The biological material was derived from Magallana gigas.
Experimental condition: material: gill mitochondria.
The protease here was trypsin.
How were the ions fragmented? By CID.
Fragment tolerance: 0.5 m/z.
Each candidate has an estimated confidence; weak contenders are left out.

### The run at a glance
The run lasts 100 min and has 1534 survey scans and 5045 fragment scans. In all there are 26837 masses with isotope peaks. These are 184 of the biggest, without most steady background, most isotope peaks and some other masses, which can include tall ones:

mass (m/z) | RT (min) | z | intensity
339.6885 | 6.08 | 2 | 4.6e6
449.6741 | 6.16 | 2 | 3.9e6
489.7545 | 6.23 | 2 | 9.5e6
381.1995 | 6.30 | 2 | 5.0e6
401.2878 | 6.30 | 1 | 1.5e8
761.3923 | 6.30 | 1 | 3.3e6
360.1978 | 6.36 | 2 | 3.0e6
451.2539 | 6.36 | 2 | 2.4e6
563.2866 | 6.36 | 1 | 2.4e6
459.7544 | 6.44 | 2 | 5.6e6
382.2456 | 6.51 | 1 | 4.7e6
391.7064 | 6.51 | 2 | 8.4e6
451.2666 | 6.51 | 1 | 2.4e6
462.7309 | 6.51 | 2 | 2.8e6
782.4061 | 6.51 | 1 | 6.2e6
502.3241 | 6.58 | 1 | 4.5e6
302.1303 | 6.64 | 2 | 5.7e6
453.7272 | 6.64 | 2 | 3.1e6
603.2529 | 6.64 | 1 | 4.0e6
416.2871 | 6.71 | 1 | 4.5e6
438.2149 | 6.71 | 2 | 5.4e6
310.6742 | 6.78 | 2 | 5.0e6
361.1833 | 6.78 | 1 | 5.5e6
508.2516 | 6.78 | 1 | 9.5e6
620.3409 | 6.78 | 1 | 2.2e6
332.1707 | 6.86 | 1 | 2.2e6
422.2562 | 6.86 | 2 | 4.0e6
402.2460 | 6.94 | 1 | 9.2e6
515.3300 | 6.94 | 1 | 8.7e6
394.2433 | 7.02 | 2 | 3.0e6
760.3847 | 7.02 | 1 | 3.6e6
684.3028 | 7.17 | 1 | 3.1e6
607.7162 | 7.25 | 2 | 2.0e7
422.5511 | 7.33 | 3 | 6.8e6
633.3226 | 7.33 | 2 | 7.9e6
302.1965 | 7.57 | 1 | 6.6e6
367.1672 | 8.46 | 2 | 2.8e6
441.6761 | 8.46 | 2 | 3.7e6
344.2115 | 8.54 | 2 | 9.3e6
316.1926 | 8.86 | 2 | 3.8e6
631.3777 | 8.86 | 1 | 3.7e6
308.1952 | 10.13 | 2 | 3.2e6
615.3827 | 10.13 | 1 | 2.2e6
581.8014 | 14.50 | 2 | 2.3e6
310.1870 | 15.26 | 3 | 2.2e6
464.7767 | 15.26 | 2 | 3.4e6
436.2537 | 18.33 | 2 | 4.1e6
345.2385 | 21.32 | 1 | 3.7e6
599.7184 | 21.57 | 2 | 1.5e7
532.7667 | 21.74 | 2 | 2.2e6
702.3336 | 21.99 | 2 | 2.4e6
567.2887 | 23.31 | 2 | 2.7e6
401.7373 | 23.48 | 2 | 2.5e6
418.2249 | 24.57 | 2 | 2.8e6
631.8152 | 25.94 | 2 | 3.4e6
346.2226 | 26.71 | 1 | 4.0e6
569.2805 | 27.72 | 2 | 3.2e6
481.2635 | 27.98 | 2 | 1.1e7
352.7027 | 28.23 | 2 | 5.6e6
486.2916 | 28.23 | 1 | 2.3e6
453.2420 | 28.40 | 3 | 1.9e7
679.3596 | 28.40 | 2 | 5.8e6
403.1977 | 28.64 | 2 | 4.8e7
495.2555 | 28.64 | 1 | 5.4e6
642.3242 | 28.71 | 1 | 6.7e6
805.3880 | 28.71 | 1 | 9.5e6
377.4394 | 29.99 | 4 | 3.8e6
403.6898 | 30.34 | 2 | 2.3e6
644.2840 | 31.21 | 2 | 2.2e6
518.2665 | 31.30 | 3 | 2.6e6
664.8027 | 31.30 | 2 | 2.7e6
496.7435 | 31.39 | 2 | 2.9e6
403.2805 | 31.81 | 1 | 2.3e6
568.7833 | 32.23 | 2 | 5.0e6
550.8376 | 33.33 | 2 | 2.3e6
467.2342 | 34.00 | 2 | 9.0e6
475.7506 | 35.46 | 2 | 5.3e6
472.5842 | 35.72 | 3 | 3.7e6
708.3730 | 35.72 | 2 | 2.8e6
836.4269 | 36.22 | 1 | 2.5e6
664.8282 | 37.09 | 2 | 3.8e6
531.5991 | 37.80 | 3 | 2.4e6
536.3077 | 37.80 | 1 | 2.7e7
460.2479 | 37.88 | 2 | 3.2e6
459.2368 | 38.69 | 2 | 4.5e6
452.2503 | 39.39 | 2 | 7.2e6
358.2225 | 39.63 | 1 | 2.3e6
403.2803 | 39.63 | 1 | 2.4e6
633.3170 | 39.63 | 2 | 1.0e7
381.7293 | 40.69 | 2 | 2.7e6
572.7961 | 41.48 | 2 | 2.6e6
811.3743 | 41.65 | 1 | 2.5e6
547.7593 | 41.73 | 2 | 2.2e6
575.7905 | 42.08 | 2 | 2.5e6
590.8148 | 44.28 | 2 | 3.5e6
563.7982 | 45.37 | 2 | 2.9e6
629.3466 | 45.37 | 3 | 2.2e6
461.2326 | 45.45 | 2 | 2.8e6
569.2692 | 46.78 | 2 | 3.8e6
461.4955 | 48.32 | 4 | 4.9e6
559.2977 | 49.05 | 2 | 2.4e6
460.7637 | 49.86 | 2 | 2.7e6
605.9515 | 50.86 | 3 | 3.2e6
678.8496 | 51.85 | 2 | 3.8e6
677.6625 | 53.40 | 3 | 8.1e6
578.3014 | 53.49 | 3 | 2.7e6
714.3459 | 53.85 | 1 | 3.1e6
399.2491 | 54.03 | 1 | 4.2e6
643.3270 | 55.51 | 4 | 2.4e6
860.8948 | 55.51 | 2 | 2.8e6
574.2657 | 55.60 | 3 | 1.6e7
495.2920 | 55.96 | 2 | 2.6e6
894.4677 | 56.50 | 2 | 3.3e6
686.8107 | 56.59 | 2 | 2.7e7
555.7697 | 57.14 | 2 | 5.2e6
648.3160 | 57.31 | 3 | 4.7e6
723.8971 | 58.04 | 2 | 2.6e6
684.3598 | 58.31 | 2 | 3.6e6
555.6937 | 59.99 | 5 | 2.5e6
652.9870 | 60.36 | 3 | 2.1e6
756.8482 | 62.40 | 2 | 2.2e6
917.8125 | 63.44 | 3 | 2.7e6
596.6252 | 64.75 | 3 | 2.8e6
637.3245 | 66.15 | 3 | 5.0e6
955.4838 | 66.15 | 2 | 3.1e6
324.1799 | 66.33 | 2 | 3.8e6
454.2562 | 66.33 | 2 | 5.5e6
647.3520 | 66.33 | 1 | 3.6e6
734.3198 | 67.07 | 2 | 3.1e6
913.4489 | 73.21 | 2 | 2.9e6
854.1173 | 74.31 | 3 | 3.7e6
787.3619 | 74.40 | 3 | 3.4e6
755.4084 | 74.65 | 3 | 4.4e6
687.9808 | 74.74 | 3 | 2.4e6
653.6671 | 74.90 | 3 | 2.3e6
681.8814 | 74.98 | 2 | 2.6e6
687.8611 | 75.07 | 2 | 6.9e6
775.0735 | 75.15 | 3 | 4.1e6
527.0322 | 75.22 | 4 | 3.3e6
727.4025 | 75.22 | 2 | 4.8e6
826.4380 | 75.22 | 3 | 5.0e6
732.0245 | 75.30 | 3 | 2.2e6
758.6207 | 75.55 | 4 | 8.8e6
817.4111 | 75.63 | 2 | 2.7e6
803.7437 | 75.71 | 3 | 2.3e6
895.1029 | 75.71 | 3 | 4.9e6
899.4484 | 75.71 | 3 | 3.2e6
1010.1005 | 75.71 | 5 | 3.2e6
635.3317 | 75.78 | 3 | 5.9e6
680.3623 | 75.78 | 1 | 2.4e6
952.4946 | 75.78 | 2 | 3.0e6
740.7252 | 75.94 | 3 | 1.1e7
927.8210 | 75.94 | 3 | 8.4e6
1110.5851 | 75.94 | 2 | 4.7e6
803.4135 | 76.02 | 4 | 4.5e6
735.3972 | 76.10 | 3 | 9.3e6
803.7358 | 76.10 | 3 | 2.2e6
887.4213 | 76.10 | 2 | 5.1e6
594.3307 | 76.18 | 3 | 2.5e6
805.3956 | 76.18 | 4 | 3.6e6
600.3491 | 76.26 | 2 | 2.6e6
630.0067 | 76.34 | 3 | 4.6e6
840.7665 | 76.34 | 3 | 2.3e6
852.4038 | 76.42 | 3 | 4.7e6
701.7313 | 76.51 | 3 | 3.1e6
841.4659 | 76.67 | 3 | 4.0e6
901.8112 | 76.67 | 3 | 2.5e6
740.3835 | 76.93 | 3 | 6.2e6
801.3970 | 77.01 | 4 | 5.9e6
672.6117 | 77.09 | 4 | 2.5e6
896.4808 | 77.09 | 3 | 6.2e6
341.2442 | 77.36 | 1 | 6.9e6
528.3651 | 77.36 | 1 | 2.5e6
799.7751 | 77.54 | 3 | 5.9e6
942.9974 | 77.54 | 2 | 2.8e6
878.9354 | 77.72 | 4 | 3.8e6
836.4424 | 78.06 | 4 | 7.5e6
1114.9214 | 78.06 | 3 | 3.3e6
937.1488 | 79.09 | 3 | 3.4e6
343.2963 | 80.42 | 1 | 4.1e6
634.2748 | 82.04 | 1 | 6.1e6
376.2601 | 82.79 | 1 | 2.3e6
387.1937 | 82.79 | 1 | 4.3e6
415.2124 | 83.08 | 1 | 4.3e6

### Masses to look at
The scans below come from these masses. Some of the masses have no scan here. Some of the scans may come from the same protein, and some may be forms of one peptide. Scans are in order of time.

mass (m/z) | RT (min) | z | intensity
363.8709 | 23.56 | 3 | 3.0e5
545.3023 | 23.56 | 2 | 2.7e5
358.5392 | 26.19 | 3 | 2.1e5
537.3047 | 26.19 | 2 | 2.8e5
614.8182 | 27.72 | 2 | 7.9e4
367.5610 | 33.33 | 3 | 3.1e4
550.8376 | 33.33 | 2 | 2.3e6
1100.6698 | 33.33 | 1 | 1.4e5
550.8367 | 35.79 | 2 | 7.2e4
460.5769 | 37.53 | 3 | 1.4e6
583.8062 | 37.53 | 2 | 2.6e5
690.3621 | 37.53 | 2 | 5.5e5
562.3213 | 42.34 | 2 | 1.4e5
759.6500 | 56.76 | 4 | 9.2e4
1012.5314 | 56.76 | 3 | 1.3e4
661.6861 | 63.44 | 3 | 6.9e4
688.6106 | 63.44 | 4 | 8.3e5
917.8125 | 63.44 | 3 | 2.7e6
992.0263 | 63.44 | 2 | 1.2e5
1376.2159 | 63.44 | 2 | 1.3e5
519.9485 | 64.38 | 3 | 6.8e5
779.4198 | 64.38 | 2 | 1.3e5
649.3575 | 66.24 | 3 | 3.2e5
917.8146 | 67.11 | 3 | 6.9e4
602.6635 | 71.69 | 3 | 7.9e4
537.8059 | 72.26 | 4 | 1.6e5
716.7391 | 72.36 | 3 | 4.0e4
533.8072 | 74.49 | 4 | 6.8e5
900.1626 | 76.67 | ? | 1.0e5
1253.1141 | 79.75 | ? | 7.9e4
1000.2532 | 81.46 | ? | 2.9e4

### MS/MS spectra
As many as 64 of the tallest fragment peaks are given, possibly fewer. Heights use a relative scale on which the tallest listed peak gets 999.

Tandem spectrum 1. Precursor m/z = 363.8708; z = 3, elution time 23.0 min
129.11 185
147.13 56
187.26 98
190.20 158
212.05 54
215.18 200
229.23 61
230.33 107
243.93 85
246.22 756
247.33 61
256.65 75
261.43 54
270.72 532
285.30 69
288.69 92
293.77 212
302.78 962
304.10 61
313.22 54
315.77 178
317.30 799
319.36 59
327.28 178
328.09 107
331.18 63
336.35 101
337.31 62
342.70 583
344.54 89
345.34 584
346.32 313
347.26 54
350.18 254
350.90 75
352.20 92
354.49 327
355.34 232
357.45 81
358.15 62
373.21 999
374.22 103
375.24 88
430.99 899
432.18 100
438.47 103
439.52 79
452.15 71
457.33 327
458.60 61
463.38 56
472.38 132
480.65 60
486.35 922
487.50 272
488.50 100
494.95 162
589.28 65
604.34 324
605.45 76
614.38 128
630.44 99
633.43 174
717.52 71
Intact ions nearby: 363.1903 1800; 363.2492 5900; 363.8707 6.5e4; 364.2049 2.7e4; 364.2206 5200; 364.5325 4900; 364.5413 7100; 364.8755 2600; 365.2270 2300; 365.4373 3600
Peak assignments: 147.13 is y1 | 373.21 is y3 | 187.26 is y3^2+ | 486.35 is y4 | 243.93 is y4^2+ | 633.43 is y5 | 317.30 is y5^2+ | 430.99 is y8^2+ | 494.95 is y9^2+ | 230.33 is b2 | 457.33 is b5 | 229.23 is b5^2+ | 604.34 is b6 | 302.78 is b6^2+ | 717.52 is b7 | 472.38 is b9^2+ | 129.11 is y1-18 | 293.77 is b6-18^2+ | 374.22 is y3 isotope | 487.50 is y4 isotope | 605.45 is b6 isotope
Match: TKGGIM(+15.99)LPEK
Estimated probability: 0.99
Source protein: 10 kDa heat shock protein, mitochondrial (A0A8W8MC84, Magallana gigas)

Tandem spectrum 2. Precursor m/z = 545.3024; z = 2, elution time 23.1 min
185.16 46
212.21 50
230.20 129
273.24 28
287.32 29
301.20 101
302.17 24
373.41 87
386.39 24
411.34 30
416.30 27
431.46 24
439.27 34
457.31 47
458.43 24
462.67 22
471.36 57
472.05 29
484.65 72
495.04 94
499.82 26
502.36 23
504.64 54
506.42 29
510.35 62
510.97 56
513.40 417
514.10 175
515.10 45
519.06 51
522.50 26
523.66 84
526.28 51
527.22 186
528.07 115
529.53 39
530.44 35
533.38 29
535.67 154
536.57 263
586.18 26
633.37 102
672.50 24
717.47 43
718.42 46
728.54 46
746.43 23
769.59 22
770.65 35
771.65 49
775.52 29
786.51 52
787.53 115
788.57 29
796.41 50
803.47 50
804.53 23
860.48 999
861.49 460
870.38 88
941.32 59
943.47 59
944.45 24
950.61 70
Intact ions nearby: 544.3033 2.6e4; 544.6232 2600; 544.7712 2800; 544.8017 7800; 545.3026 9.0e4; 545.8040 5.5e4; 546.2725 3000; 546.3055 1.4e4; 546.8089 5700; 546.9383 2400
The same neutral mass as scan 1, in a different charge state and at about the same time. The peaks in common include that scan's b2, b5, b7, y5 and y9^2+.
Peak assignments: 633.37 is y5 | 746.43 is y6 | 803.47 is y7 | 860.48 is y8 | 495.04 is y9^2+ | 230.20 is b2 | 287.32 is b3 | 457.31 is b5 | 717.47 is b7 | 943.47 is b9 | 212.21 is b2-18 | 439.27 is b5-18 | 796.41 is b8-18 | 536.57 is precursor-18^2+ | 804.53 is y7 isotope | 861.49 is y8 isotope | 944.45 is b9 isotope
Match: TKGGIM(+15.99)LPEK
Estimated probability: 0.99
Source protein: 10 kDa heat shock protein, mitochondrial (A0A8W8MC84, Magallana gigas)

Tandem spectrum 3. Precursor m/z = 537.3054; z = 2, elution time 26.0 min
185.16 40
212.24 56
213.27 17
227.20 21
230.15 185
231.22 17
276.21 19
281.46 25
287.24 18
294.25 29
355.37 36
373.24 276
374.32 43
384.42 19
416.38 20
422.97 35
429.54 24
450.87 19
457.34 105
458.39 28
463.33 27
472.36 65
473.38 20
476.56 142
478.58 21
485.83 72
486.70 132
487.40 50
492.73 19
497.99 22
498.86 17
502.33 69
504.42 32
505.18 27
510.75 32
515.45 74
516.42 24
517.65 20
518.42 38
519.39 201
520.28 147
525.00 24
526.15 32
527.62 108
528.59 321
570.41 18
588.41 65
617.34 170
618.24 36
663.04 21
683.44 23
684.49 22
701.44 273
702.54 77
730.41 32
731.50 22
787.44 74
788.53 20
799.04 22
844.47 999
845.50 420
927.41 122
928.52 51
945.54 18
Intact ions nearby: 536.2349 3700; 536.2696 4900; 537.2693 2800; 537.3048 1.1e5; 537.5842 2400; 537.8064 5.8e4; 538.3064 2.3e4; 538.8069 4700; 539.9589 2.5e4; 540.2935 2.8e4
Relative to scan 2, this peptide measures about 15.99 Da lighter. Shared peaks include scan 2's b2 and b5. Moved by the same mass: that scan's b7 to 701.44, b9 to 927.41, y5 to 617.34, y6 to 730.41, y7 to 787.44.
Peak assignments: 276.21 is y2 | 373.24 is y3 | 617.34 is y5 | 730.41 is y6 | 787.44 is y7 | 844.47 is y8 | 486.70 is y9^2+ | 230.15 is b2 | 457.34 is b5 | 588.41 is b6 | 701.44 is b7 | 927.41 is b9 | 212.24 is b2-18 | 683.44 is b7-18 | 528.59 is precursor-18^2+ | 374.32 is y3 isotope | 458.39 is b5 isotope | 618.24 is y5 isotope | 702.54 is b7 isotope | 788.53 is y7 isotope | 845.50 is y8 isotope | 928.52 is b9 isotope
Match: TKGGIMLPEK
Estimated probability: 0.99
Source protein: 10 kDa heat shock protein, mitochondrial (A0A8W8MC84, Magallana gigas)

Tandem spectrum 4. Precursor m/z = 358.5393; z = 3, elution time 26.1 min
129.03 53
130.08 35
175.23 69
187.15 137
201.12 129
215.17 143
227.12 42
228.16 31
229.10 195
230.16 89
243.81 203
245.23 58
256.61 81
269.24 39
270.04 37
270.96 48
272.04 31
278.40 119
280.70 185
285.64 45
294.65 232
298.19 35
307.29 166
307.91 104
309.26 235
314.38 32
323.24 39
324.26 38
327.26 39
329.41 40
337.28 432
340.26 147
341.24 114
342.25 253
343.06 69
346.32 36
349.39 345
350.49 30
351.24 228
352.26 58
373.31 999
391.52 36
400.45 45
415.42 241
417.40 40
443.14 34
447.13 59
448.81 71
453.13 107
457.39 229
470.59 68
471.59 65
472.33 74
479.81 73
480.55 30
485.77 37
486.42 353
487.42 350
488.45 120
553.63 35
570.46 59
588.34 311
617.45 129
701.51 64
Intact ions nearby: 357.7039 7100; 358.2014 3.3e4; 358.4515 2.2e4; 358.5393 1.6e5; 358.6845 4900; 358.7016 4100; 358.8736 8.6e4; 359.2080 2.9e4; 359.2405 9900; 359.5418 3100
Same neutral mass as scan 3, in a different charge state and at about the same time. Recurring here: scan 3's b5, b6, b7, y3 and y5.
Peak assignments: 373.31 is y3 | 486.42 is y4 | 243.81 is y4^2+ | 617.45 is y5 | 309.26 is y5^2+ | 457.39 is b5 | 229.10 is b5^2+ | 588.34 is b6 | 294.65 is b6^2+ | 701.51 is b7 | 351.24 is b7^2+ | 269.24 is b3-18 | 327.26 is b4-17 | 342.25 is b7-18^2+
Match: TKGGIMLPEK
Estimated probability: 0.90
Source protein: 10 kDa heat shock protein, mitochondrial (A0A8W8MC84, Magallana gigas)

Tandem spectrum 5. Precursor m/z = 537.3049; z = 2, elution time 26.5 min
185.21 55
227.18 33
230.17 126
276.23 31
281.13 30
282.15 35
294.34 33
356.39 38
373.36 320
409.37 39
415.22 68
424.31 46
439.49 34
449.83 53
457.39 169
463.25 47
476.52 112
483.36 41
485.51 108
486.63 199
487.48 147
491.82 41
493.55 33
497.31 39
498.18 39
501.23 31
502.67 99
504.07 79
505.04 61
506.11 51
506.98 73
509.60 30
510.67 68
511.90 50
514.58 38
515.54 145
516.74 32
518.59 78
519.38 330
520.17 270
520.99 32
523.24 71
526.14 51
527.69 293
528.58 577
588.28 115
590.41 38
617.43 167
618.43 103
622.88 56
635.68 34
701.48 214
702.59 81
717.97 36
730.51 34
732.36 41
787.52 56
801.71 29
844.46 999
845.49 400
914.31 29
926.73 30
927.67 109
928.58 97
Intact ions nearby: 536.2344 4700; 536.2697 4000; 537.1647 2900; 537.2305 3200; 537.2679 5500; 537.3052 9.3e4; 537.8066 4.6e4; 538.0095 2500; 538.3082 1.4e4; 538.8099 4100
The same neutral mass as scan 4, at another charge and at about the same time. Shared peaks include scan 4's b5, b6, b7, y3 and y5.
Peak assignments: 276.23 is y2 | 373.36 is y3 | 617.43 is y5 | 730.51 is y6 | 787.52 is y7 | 844.46 is y8 | 230.17 is b2 | 457.39 is b5 | 588.28 is b6 | 701.48 is b7 | 927.67 is b9 | 439.49 is b5-18 | 486.63 is y4 or y9^2+ | 528.58 is precursor-18^2+ | 702.59 is b7 isotope | 845.49 is y8 isotope
Match: TKGGIMLPEK
Estimated probability: 0.99
Source protein: 10 kDa heat shock protein, mitochondrial (A0A8W8MC84, Magallana gigas)

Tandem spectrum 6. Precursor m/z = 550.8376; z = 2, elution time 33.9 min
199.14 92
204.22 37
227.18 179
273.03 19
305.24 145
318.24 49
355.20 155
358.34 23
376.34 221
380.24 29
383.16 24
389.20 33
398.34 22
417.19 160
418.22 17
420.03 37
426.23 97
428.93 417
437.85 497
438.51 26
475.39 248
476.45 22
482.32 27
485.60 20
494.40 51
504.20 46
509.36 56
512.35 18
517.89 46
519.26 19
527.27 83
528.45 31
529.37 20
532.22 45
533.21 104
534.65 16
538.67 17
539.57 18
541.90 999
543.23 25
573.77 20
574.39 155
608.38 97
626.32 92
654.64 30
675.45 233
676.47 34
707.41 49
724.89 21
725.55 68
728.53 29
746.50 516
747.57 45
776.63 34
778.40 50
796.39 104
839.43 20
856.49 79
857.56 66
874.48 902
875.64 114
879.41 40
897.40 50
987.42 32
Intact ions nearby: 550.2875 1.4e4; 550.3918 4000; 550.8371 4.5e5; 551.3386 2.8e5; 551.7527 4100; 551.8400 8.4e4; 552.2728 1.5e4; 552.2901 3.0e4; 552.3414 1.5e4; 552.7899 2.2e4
Peak assignments: 204.22 is y2 | 305.24 is y3 | 376.34 is y4 | 475.39 is y5 | 574.39 is y6 | 675.45 is y7 | 746.50 is y8 | 874.48 is y9 | 437.85 is y9^2+ | 494.40 is y10^2+ | 227.18 is b2 | 355.20 is b3 | 426.23 is b4 | 527.27 is b5 | 626.32 is b6 | 725.55 is b7 | 796.39 is b8 | 897.40 is b9 | 358.34 is y4-18 | 728.53 is y8-18 | 856.49 is y9-18 | 428.93 is y9-18^2+ | 509.36 is b5-18 | 608.38 is b6-18 | 707.41 is b7-18 | 778.40 is b8-18 | 879.41 is b9-18 | 199.14 is a2 | 398.34 is a4 | 541.90 is precursor-18^2+ | 476.45 is y5 isotope | 528.45 is b5 isotope | 676.47 is y7 isotope | 747.57 is y8 isotope | 875.64 is y9 isotope
Match: ILQATVVATGK
Estimated probability: 0.99
Source protein: 10 kDa heat shock protein, mitochondrial (A0A8W8MC84, Magallana gigas)

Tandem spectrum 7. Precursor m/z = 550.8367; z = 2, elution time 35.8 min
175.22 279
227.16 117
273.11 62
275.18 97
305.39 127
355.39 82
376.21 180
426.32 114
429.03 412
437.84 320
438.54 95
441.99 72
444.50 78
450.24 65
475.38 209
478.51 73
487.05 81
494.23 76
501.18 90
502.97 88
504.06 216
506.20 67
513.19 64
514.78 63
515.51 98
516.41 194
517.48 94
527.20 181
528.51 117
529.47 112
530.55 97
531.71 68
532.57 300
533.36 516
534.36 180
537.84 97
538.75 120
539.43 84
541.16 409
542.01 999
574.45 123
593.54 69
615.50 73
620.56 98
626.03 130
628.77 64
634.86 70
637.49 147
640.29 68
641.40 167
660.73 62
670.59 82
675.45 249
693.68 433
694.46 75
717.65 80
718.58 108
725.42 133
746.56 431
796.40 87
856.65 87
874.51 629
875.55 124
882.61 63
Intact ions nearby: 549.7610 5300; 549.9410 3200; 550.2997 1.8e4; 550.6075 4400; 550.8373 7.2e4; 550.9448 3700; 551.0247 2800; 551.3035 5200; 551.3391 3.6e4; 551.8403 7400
Same precursor as scan 6, but 2 min later. Shared peaks include that scan's y4, y5, y6, y7, y8, y9, y9^2+ and y10^2+.
Peak assignments: 305.39 is y3 | 376.21 is y4 | 475.38 is y5 | 574.45 is y6 | 675.45 is y7 | 746.56 is y8 | 874.51 is y9 | 437.84 is y9^2+ | 494.23 is y10^2+ | 227.16 is b2 | 355.39 is b3 | 426.32 is b4 | 527.20 is b5 | 725.42 is b7 | 796.40 is b8 | 542.01 is precursor-18^2+ | 875.55 is y9 isotope
Match: ILQATVVATGK
Estimated probability: 0.99
Source protein: 10 kDa heat shock protein, mitochondrial (A0A8W8MC84, Magallana gigas)

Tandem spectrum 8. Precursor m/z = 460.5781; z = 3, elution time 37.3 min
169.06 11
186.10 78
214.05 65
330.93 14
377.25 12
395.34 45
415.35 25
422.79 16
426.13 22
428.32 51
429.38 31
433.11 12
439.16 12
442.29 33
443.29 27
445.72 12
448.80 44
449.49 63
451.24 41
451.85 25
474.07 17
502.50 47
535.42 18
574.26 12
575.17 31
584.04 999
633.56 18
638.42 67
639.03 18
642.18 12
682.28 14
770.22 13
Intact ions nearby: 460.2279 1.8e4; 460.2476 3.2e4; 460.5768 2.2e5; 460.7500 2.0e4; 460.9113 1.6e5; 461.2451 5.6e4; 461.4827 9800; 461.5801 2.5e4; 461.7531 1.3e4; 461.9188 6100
Peak assignments: 395.34 is y6^2+ | 451.85 is y7^2+ | 502.50 is y8^2+ | 584.04 is y9^2+ | 214.05 is b2 | 415.35 is y3-17 | 186.10 is a2
Match: NVYTIEEVEKR
Estimated probability: 0.99
Source protein: Acyl carrier protein (A0A8W8J9R2, Magallana gigas)

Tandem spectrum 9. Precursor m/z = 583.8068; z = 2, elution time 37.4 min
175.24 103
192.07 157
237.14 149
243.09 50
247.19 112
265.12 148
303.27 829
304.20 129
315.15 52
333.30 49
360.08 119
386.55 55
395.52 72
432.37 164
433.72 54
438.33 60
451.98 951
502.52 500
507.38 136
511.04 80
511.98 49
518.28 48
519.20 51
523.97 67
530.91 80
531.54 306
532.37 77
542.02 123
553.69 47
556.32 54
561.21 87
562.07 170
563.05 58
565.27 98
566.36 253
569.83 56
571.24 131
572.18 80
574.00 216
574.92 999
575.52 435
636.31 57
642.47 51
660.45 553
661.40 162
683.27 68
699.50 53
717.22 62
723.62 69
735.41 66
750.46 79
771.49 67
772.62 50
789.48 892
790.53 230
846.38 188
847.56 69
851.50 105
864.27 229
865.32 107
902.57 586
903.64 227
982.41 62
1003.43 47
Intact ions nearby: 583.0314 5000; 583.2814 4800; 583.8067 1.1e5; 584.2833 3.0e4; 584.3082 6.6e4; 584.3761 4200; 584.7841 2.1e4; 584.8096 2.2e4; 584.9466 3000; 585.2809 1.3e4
Relative to scan 8, the neutral mass is about 213.11 Da lighter. The two peak together, so the shorter may have broken off the longer in the ion source. Shared peaks include scan 8's y6^2+, y7^2+ and y8^2+.
Peak assignments: 175.24 is y1 | 303.27 is y2 | 432.37 is y3 | 531.54 is y4 | 660.45 is y5 | 789.48 is y6 | 395.52 is y6^2+ | 902.57 is y7 | 451.98 is y7^2+ | 502.52 is y8^2+ | 265.12 is b2 | 507.38 is b4 | 636.31 is b5 | 735.41 is b6 | 864.27 is b7 | 642.47 is y5-18 | 771.49 is y6-18 | 247.19 is b2-18 | 360.08 is b3-18 | 846.38 is b7-18 | 237.14 is a2 | 574.92 is precursor-18^2+ | 532.37 is y4 isotope | 661.40 is y5 isotope | 790.53 is y6 isotope | 847.56 is b7-18 isotope | 865.32 is b7 isotope | 903.64 is y7 isotope
Match: YTIEEVEKR
Estimated probability: 0.99
Source protein: Acyl carrier protein (A0A8W8J9R2, Magallana gigas)

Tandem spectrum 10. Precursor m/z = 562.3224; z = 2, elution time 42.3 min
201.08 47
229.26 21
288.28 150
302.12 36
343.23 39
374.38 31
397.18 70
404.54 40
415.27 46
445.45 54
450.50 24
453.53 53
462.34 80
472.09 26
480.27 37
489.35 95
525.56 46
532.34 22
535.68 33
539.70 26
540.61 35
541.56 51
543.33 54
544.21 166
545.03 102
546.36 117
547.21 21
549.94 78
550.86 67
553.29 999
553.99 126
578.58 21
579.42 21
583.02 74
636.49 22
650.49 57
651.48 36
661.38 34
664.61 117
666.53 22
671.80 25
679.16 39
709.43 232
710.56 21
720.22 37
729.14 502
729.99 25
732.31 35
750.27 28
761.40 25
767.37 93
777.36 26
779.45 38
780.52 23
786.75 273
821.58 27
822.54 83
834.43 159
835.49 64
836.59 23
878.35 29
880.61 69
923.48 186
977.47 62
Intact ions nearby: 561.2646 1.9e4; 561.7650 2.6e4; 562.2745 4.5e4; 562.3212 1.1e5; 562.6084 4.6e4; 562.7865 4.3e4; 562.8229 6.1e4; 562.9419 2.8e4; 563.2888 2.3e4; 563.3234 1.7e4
Peak assignments: 374.38 is y3 | 445.45 is y4 | 546.36 is y5 | 709.43 is y6 | 822.54 is y7 | 923.48 is y8 | 201.08 is b2 | 302.12 is b3 | 415.27 is b4 | 878.35 is b8 | 977.47 is b9 | 229.26 is y2-17 | 397.18 is b4-18 | 661.38 is b6-18 | 553.29 is precursor-18^2+ | 547.21 is y5 isotope | 710.56 is y6 isotope
Match: SLTLYTAQVK
Estimated probability: 0.99
Source protein: Copper acquisition factor BIM1-like domain-containing protein (A0A8W8MXZ2, Magallana gigas)

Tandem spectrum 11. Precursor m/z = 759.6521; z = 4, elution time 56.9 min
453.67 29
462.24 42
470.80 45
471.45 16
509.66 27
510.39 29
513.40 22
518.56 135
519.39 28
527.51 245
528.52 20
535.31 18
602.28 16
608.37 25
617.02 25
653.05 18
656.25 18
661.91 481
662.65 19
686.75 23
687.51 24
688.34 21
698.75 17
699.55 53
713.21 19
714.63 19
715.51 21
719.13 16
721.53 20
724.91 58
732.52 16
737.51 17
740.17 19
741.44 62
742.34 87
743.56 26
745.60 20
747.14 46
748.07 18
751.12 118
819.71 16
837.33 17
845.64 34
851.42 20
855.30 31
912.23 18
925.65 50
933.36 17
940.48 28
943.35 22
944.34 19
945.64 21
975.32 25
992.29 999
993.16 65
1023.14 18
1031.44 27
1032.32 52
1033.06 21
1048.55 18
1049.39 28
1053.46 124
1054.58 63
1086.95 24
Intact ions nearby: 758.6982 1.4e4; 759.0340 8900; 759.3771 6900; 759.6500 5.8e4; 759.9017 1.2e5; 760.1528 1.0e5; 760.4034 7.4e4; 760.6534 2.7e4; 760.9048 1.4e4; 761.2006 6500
Peak assignments: 751.12 is y7 | 992.29 is y19^2+ | 661.91 is y19^3+ | 940.48 is b9 | 1053.46 is b10 | 527.51 is b10^2+ | 1054.58 is b10 isotope
Match: GARDQQGNIIPPSVKPGDEVLLPEYGGTK
Estimated probability: 0.99
Source protein: 10 kDa heat shock protein, mitochondrial (A0A8W8MC84, Magallana gigas)

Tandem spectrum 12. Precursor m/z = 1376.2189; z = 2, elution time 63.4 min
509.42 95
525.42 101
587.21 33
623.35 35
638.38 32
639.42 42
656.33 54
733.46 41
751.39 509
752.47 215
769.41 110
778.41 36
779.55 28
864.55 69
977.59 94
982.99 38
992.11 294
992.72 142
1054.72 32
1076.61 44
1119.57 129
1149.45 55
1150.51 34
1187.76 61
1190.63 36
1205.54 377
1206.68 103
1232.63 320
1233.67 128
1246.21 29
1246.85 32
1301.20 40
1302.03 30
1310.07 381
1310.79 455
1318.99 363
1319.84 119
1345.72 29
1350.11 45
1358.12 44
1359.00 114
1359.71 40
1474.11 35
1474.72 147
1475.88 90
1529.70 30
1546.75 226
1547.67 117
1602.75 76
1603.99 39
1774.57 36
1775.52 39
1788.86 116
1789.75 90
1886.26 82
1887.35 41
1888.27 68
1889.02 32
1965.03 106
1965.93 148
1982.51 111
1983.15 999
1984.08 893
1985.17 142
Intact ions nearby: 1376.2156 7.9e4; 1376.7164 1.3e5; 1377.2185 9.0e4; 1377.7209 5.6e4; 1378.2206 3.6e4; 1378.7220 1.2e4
Compared with scan 11, this peptide measures about 284.16 Da lighter. Shared peaks include that scan's y7 and y19^2+. Shifted by that mass: that scan's b9 to 656.33 (b6 here), b10 to 769.41 (b7 here).
Peak assignments: 525.42 is y5 | 751.39 is y7 | 864.55 is y8 | 977.59 is y9 | 1076.61 is y10 | 1205.54 is y11 | 1474.72 is y14 | 1602.75 is y15 | 1788.86 is y17 | 1983.15 is y19 | 992.11 is y19^2+ | 1190.63 is y23^2+ | 1318.99 is y25^2+ | 656.33 is b6 | 769.41 is b7 | 1149.45 is b11 | 1546.75 is b15 | 733.46 is y7-18 | 1187.76 is y11-18 | 1359.71 is y13-18 | 1965.03 is y19-18 | 1965.93 is y19-17 | 982.99 is y19-18^2+ | 638.38 is b6-18 | 1529.70 is b15-17 | 752.47 is y7 isotope | 1150.51 is b11 isotope | 1206.68 is y11 isotope | 1475.88 is y14 isotope | 1547.67 is b15 isotope | 1789.75 is y17 isotope | 1984.08 is y19 isotope
Match: DQQGNIIPPSVKPGDEVLLPEYGGTK
Estimated probability: 0.99
Source protein: 10 kDa heat shock protein, mitochondrial (A0A8W8MC84, Magallana gigas)

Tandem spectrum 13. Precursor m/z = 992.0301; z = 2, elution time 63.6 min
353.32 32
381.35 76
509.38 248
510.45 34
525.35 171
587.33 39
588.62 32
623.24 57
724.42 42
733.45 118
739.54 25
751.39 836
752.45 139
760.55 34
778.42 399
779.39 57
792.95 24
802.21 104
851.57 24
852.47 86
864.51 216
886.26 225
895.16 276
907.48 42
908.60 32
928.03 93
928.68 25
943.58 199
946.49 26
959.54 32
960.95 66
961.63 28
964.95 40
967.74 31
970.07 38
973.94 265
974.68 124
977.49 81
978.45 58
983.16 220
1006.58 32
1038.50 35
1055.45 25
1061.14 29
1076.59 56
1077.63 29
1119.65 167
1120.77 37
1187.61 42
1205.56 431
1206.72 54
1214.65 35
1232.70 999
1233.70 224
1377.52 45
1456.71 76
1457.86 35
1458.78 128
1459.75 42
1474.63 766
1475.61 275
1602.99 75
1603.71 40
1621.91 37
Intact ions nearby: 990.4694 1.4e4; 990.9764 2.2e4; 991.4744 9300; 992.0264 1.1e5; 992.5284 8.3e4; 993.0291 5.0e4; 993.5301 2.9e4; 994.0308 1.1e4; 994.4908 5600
Compared with scan 12, this peptide measures about 768.38 Da lighter. The two peak together, so the shorter may have broken off the longer in the ion source. Shared peaks include that scan's y5, y7, y8, y9, y10, y11, y14 and y15. Shifted by that mass: that scan's b11 to 381.35 (b4 here), b15 to 778.42 (b8 here).
Peak assignments: 525.35 is y5 | 751.39 is y7 | 864.51 is y8 | 977.49 is y9 | 1076.59 is y10 | 1205.56 is y11 | 1474.63 is y14 | 1602.99 is y15 | 802.21 is y15^2+ | 851.57 is y16^2+ | 895.16 is y17^2+ | 943.58 is y18^2+ | 381.35 is b4 | 509.38 is b5 | 778.42 is b8 | 907.48 is b9 | 1006.58 is b10 | 1119.65 is b11 | 1232.70 is b12 | 1458.78 is b14 | 1621.91 is b15 | 733.45 is y7-18 | 959.54 is y9-18 | 1187.61 is y11-18 | 1456.71 is y14-18 | 792.95 is y15-18^2+ | 886.26 is y17-18^2+ | 760.55 is b8-18 | 1214.65 is b12-18 | 353.32 is a4 | 983.16 is precursor-18^2+ | 510.45 is b5 isotope | 752.45 is y7 isotope | 779.39 is b8 isotope | 978.45 is y9 isotope | 1077.63 is y10 isotope | 1120.77 is b11 isotope | 1206.72 is y11 isotope | 1233.70 is b12 isotope | 1457.86 is y14-18 isotope | 1459.75 is b14 isotope | 1475.61 is y14 isotope
Match: PPSVKPGDEVLLPEYGGTK
Estimated probability: 0.99
Source protein: 10 kDa heat shock protein, mitochondrial (A0A8W8MC84, Magallana gigas)

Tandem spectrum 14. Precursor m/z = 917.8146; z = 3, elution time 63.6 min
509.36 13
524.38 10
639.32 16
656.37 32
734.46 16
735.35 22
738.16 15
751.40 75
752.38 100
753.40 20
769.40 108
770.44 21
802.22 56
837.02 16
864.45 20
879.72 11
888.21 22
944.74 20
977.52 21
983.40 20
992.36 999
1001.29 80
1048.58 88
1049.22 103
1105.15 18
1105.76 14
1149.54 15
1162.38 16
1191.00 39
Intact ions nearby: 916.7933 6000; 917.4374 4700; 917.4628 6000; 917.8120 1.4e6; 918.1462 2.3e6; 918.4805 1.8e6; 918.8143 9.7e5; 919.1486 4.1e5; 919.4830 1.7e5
Same neutral mass as scan 12, in a different charge state and at about the same time. Shared peaks include scan 12's b6, b7, y8, y9, y19^2+ and y23^2+.
Peak assignments: 864.45 is y8 | 977.52 is y9 | 802.22 is y15^2+ | 992.36 is y19^2+ | 1048.58 is y20^2+ | 1191.00 is y23^2+ | 656.37 is b6 | 769.40 is b7 | 888.21 is b17^2+ | 944.74 is b18^2+ | 1001.29 is b19^2+ | 752.38 is b7-17 | 753.40 is b7-17 isotope | 770.44 is b7 isotope
Match: DQQGNIIPPSVKPGDEVLLPEYGGTK
Estimated probability: 0.90
Source protein: 10 kDa heat shock protein, mitochondrial (A0A8W8MC84, Magallana gigas)

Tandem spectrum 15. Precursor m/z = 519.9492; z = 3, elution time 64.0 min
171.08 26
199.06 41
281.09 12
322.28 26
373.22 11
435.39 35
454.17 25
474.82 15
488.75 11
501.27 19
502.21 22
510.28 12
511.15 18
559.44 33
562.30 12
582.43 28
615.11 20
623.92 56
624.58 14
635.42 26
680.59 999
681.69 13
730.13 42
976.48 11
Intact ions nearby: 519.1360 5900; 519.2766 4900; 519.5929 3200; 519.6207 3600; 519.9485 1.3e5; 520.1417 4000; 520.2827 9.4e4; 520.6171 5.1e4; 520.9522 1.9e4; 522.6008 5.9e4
Peak assignments: 322.28 is y2 | 435.39 is y3 | 582.43 is y4 | 559.44 is y8^2+ | 623.92 is y9^2+ | 680.59 is y10^2+ | 454.17 is y10^3+ | 730.13 is y11^2+ | 976.48 is b8 | 615.11 is y9-18^2+ | 171.08 is a2
Match: VVLEDKEYFLFR
Estimated probability: 0.99
Source protein: 10 kDa heat shock protein, mitochondrial (A0A8W8MC84, Magallana gigas)

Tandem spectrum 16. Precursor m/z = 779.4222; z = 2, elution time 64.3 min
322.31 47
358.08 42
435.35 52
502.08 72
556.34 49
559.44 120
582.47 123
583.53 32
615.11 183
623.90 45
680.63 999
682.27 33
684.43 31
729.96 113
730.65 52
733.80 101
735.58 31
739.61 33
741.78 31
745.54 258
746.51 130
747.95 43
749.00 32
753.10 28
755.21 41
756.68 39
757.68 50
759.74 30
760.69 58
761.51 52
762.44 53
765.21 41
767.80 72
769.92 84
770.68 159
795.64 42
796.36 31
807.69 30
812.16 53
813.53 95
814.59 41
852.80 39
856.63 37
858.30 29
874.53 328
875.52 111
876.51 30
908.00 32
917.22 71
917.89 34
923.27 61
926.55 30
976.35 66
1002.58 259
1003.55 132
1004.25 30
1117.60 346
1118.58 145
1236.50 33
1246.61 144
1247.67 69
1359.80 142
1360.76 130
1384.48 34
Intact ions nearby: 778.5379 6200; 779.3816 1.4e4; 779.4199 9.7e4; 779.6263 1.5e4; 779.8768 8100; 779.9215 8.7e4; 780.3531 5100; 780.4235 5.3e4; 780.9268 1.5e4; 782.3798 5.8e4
The same neutral mass as scan 15, in a different charge state and at about the same time. The peaks in common include that scan's y2, y3, y4, y8^2+, y9^2+, y10^2+ and y11^2+.
Peak assignments: 322.31 is y2 | 435.35 is y3 | 582.47 is y4 | 745.54 is y5 | 874.53 is y6 | 1002.58 is y7 | 1117.60 is y8 | 559.44 is y8^2+ | 1246.61 is y9 | 623.90 is y9^2+ | 1359.80 is y10 | 680.63 is y10^2+ | 729.96 is y11^2+ | 556.34 is b5 | 684.43 is b6 | 813.53 is b7 | 615.11 is y9-18^2+ | 795.64 is b7-18 | 770.68 is precursor-18^2+ | 583.53 is y4 isotope | 746.51 is y5 isotope | 814.59 is b7 isotope | 875.52 is y6 isotope | 1003.55 is y7 isotope | 1118.58 is y8 isotope | 1247.67 is y9 isotope | 1360.76 is y10 isotope
Match: VVLEDKEYFLFR
Estimated probability: 0.99
Source protein: 10 kDa heat shock protein, mitochondrial (A0A8W8MC84, Magallana gigas)

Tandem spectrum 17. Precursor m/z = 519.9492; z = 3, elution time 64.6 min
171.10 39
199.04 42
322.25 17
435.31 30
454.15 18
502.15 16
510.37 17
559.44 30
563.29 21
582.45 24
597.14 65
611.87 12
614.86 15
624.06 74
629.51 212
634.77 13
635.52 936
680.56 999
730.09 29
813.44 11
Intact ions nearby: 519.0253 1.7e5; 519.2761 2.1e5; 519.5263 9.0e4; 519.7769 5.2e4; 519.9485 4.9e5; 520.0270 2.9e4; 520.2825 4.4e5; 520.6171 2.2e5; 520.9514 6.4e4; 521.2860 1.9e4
Same precursor as scan 15. Recurring here: that scan's y2, y3, y4, y8^2+, y9^2+, y10^2+ and y11^2+.
Peak assignments: 322.25 is y2 | 435.31 is y3 | 582.45 is y4 | 559.44 is y8^2+ | 624.06 is y9^2+ | 680.56 is y10^2+ | 730.09 is y11^2+ | 199.04 is b2 | 813.44 is b7 | 171.10 is a2
Match: VVLEDKEYFLFR
Estimated probability: 0.99
Source protein: 10 kDa heat shock protein, mitochondrial (A0A8W8MC84, Magallana gigas)

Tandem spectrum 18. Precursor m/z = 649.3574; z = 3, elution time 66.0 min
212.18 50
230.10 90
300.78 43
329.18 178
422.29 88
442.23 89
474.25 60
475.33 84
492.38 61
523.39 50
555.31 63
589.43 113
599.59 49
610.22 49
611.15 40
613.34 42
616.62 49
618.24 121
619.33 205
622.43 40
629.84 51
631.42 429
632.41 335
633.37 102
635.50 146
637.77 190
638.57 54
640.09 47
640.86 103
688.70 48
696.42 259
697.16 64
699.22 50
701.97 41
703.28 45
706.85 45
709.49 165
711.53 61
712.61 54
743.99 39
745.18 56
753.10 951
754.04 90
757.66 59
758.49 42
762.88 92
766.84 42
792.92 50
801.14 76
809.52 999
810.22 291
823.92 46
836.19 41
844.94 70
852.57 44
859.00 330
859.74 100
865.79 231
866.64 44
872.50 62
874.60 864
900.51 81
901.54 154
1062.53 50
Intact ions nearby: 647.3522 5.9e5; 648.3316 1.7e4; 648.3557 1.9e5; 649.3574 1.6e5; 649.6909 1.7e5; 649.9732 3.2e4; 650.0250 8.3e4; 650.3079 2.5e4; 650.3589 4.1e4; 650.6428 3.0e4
Peak assignments: 422.29 is y3 | 523.39 is y4 | 622.43 is y5 | 709.49 is y6 | 618.24 is y11^2+ | 696.42 is y12^2+ | 753.10 is y13^2+ | 809.52 is y14^2+ | 859.00 is y15^2+ | 230.10 is b2 | 329.18 is b3 | 442.23 is b4 | 555.31 is b5 | 711.53 is b6 | 619.33 is b11^2+ | 762.88 is b14^2+ | 900.51 is b16^2+ | 743.99 is y13-18^2+
Match: DNVIIRPGQMLSVTFQK
Estimated probability: 0.99
Source protein: Copper acquisition factor BIM1-like domain-containing protein (A0A8W8MXZ2, Magallana gigas)

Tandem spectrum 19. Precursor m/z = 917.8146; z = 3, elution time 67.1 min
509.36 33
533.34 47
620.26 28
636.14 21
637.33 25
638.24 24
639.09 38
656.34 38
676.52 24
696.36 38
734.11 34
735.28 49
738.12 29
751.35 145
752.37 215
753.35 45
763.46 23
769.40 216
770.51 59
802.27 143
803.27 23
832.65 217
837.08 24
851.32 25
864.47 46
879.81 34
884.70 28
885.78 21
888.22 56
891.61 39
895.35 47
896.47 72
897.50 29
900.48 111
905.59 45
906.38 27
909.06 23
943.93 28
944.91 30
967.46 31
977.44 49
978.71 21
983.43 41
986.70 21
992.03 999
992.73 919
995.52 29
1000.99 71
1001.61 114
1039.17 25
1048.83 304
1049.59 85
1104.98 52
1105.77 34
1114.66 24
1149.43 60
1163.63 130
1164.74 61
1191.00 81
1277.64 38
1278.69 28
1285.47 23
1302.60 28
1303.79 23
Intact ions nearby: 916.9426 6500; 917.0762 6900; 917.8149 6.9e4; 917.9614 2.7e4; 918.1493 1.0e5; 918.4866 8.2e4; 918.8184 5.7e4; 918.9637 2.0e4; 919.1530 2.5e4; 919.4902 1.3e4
The same precursor as scan 14, but 3 min later. Recurring here: that scan's b7, b19^2+, y8, y9, y15^2+, y19^2+, y20^2+ and y23^2+.
Peak assignments: 751.35 is y7 | 864.47 is y8 | 977.44 is y9 | 802.27 is y15^2+ | 992.03 is y19^2+ | 1048.83 is y20^2+ | 1191.00 is y23^2+ | 656.34 is b6 | 769.40 is b7 | 1277.64 is b12 | 1000.99 is b19^2+ | 1302.60 is y12-18 | 752.37 is b7-17 | 753.35 is b7-17 isotope | 770.51 is b7 isotope | 1278.69 is b12 isotope | 1303.79 is y12-18 isotope
Match: DQQGNIIPPSVKPGDEVLLPEYGGTK
Estimated probability: 0.99
Source protein: 10 kDa heat shock protein, mitochondrial (A0A8W8MC84, Magallana gigas)

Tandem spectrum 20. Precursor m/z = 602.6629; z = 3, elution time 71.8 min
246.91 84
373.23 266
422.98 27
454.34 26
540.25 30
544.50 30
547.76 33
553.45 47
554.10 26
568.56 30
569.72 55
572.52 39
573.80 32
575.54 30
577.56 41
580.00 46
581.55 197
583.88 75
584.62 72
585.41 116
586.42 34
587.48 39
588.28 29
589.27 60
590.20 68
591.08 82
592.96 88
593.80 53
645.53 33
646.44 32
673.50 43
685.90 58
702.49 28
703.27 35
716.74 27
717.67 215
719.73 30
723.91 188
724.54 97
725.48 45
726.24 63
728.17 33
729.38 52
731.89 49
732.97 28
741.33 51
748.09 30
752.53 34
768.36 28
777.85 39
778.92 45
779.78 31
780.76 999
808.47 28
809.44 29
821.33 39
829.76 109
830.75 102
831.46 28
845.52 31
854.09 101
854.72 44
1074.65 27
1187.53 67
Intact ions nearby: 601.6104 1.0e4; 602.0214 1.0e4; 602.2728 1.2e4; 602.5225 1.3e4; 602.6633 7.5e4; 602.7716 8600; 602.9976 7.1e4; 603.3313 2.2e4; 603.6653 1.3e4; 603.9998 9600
Peak assignments: 373.23 is y3 | 729.38 is y6 | 673.50 is y11^2+ | 723.91 is y12^2+ | 780.76 is y13^2+ | 854.09 is y14^2+ | 246.91 is b2 | 702.49 is b6 | 717.67 is b12^2+
Match: VM(+15.99)ITLQLFDKIDPEK
Estimated probability: 0.99
Source protein: Acyl carrier protein (A0A8W8J9R2, Magallana gigas)

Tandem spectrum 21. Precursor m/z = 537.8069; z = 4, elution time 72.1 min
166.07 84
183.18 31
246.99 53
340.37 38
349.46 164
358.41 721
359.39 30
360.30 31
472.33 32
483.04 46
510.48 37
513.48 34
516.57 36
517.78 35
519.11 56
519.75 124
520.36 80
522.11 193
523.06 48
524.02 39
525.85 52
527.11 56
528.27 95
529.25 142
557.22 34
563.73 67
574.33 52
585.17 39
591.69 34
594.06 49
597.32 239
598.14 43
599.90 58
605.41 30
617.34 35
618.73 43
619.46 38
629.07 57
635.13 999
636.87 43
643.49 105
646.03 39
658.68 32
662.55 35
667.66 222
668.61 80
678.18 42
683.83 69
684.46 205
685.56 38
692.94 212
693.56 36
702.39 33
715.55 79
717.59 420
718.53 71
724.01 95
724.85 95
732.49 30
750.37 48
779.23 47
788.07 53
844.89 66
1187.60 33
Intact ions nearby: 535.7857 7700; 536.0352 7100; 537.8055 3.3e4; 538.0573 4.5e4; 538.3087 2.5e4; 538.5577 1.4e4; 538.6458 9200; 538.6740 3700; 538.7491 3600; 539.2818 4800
Against scan 20, the neutral mass is about 342.23 Da heavier. Recurring here: scan 20's b2, b6 and b12^2+.
Peak assignments: 594.06 is y10^2+ | 667.66 is y11^2+ | 724.01 is y12^2+ | 788.07 is y13^2+ | 597.32 is y15^3+ | 635.13 is y16^3+ | 246.99 is b2 | 360.30 is b3 | 574.33 is b5 | 702.39 is b6 | 717.59 is b12^2+ | 519.75 is y13-18^3+ | 684.46 is b6-18 | 1187.60 is b10-18 | 685.56 is b6-18 isotope
Match: VM(+15.99)ITLQLFDKIDPEKLTK
Estimated probability: 0.99
Source protein: Acyl carrier protein (A0A8W8J9R2, Magallana gigas)

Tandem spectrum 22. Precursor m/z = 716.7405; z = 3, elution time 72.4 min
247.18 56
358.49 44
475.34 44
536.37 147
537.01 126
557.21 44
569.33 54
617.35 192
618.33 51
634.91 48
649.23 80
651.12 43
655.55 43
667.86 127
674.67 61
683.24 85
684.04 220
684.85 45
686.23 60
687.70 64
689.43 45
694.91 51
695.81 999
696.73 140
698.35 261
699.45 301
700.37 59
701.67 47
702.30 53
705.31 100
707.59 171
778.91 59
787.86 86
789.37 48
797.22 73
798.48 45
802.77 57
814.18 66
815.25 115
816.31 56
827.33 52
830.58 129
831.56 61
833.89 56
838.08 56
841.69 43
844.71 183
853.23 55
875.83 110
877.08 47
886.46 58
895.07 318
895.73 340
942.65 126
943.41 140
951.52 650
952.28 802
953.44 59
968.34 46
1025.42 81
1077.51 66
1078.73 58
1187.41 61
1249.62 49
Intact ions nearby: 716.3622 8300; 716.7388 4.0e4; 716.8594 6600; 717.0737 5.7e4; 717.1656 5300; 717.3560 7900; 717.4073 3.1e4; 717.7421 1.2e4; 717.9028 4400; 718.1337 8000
The same neutral mass as scan 21, in a different charge state and at about the same time. The peaks in common include that scan's b2, b6 and y13^2+.
Peak assignments: 943.41 is y8 | 536.37 is y9^2+ | 787.86 is y13^2+ | 844.71 is y14^2+ | 895.07 is y15^2+ | 951.52 is y16^2+ | 1025.42 is y17^2+ | 247.18 is b2 | 702.30 is b6 | 815.25 is b7 | 1077.51 is b9 | 698.35 is y6-17 | 667.86 is y11^2+ or b17^3+ | 684.04 is y17^3+ or b6-18 | 830.58 is b14^2+ or y7 | 816.31 is b7 isotope
Match: VM(+15.99)ITLQLFDKIDPEKLTK
Estimated probability: 0.99
Source protein: Acyl carrier protein (A0A8W8J9R2, Magallana gigas)

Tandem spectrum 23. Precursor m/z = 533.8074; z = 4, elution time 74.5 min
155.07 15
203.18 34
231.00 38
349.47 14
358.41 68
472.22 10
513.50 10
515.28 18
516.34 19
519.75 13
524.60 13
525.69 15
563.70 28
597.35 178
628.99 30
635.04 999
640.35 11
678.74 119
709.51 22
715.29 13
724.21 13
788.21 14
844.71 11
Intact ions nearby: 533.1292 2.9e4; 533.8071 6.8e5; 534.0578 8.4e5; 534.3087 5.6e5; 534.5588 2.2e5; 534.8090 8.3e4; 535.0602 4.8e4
Relative to scan 21, the neutral mass is about 16.00 Da lighter. The peaks in common include scan 21's y15^3+ and y16^3+. Moved by the same mass, divided by the ion's charge: that scan's b12^2+ to 709.51.
Peak assignments: 358.41 is y6^2+ | 563.70 is y14^3+ | 597.35 is y15^3+ | 635.04 is y16^3+ | 678.74 is y17^3+ | 709.51 is b12^2+ | 203.18 is a2
Match: VMITLQLFDKIDPEKLTK
Estimated probability: 0.99
Source protein: Acyl carrier protein (A0A8W8J9R2, Magallana gigas)

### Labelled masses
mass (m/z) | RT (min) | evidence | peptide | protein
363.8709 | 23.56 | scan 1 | TKGGIM(+15.99)LPEK | 10 kDa heat shock protein, mitochondrial (A0A8W8MC84)
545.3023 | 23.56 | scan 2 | TKGGIM(+15.99)LPEK | 10 kDa heat shock protein, mitochondrial (A0A8W8MC84)
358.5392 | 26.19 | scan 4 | TKGGIMLPEK | 10 kDa heat shock protein, mitochondrial (A0A8W8MC84)
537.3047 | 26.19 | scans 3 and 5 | TKGGIMLPEK | 10 kDa heat shock protein, mitochondrial (A0A8W8MC84)
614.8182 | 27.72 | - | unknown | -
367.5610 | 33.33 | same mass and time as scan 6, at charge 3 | ILQATVVATGK | 10 kDa heat shock protein, mitochondrial (A0A8W8MC84)
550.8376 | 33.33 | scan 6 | ILQATVVATGK | 10 kDa heat shock protein, mitochondrial (A0A8W8MC84)
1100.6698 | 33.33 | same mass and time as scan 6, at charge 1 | ILQATVVATGK | 10 kDa heat shock protein, mitochondrial (A0A8W8MC84)
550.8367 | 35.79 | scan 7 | ILQATVVATGK | 10 kDa heat shock protein, mitochondrial (A0A8W8MC84)
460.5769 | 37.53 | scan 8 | NVYTIEEVEKR | Acyl carrier protein (A0A8W8J9R2)
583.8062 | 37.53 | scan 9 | YTIEEVEKR | Acyl carrier protein (A0A8W8J9R2)
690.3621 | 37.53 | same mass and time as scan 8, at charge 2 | NVYTIEEVEKR | Acyl carrier protein (A0A8W8J9R2)
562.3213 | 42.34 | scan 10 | SLTLYTAQVK | Copper acquisition factor BIM1-like domain-containing protein (A0A8W8MXZ2)
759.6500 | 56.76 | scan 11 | GARDQQGNIIPPSVKPGDEVLLPEYGGTK | 10 kDa heat shock protein, mitochondrial (A0A8W8MC84)
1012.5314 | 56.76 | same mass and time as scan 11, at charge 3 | GARDQQGNIIPPSVKPGDEVLLPEYGGTK | 10 kDa heat shock protein, mitochondrial (A0A8W8MC84)
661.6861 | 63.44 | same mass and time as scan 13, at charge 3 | PPSVKPGDEVLLPEYGGTK | 10 kDa heat shock protein, mitochondrial (A0A8W8MC84)
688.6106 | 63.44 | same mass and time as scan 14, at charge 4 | DQQGNIIPPSVKPGDEVLLPEYGGTK | 10 kDa heat shock protein, mitochondrial (A0A8W8MC84)
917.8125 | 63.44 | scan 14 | DQQGNIIPPSVKPGDEVLLPEYGGTK | 10 kDa heat shock protein, mitochondrial (A0A8W8MC84)
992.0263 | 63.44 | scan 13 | PPSVKPGDEVLLPEYGGTK | 10 kDa heat shock protein, mitochondrial (A0A8W8MC84)
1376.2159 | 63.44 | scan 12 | DQQGNIIPPSVKPGDEVLLPEYGGTK | 10 kDa heat shock protein, mitochondrial (A0A8W8MC84)
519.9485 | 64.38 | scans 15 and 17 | VVLEDKEYFLFR | 10 kDa heat shock protein, mitochondrial (A0A8W8MC84)
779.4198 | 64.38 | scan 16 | VVLEDKEYFLFR | 10 kDa heat shock protein, mitochondrial (A0A8W8MC84)
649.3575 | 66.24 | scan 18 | DNVIIRPGQMLSVTFQK | Copper acquisition factor BIM1-like domain-containing protein (A0A8W8MXZ2)
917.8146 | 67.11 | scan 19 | DQQGNIIPPSVKPGDEVLLPEYGGTK | 10 kDa heat shock protein, mitochondrial (A0A8W8MC84)
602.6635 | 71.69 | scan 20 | VM(+15.99)ITLQLFDKIDPEK | Acyl carrier protein (A0A8W8J9R2)
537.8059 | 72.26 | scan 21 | VM(+15.99)ITLQLFDKIDPEKLTK | Acyl carrier protein (A0A8W8J9R2)
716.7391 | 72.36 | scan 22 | VM(+15.99)ITLQLFDKIDPEKLTK | Acyl carrier protein (A0A8W8J9R2)
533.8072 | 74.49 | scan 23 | VMITLQLFDKIDPEKLTK | Acyl carrier protein (A0A8W8J9R2)
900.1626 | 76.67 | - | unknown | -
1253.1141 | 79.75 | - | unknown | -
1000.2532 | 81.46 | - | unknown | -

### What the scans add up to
- Scans 1, 2, 3, 4, 5, 6, 7, 11, 12, 13, 14, 15, 16, 17 and 19: 6 peptides of 10 kDa heat shock protein, mitochondrial (A0A8W8MC84, Magallana gigas). These scans cover residues 50-59 and 64-115 of its 125 residues.
- Scans 8, 9, 20, 21, 22 and 23: 4 peptides of Acyl carrier protein (A0A8W8J9R2, Magallana gigas). These scans cover residues 120-148 of its 204 residues.
- Scans 10 and 18: 2 peptides of Copper acquisition factor BIM1-like domain-containing protein (A0A8W8MXZ2, Magallana gigas). These scans cover residues 60-76 and 114-123 of its 159 residues.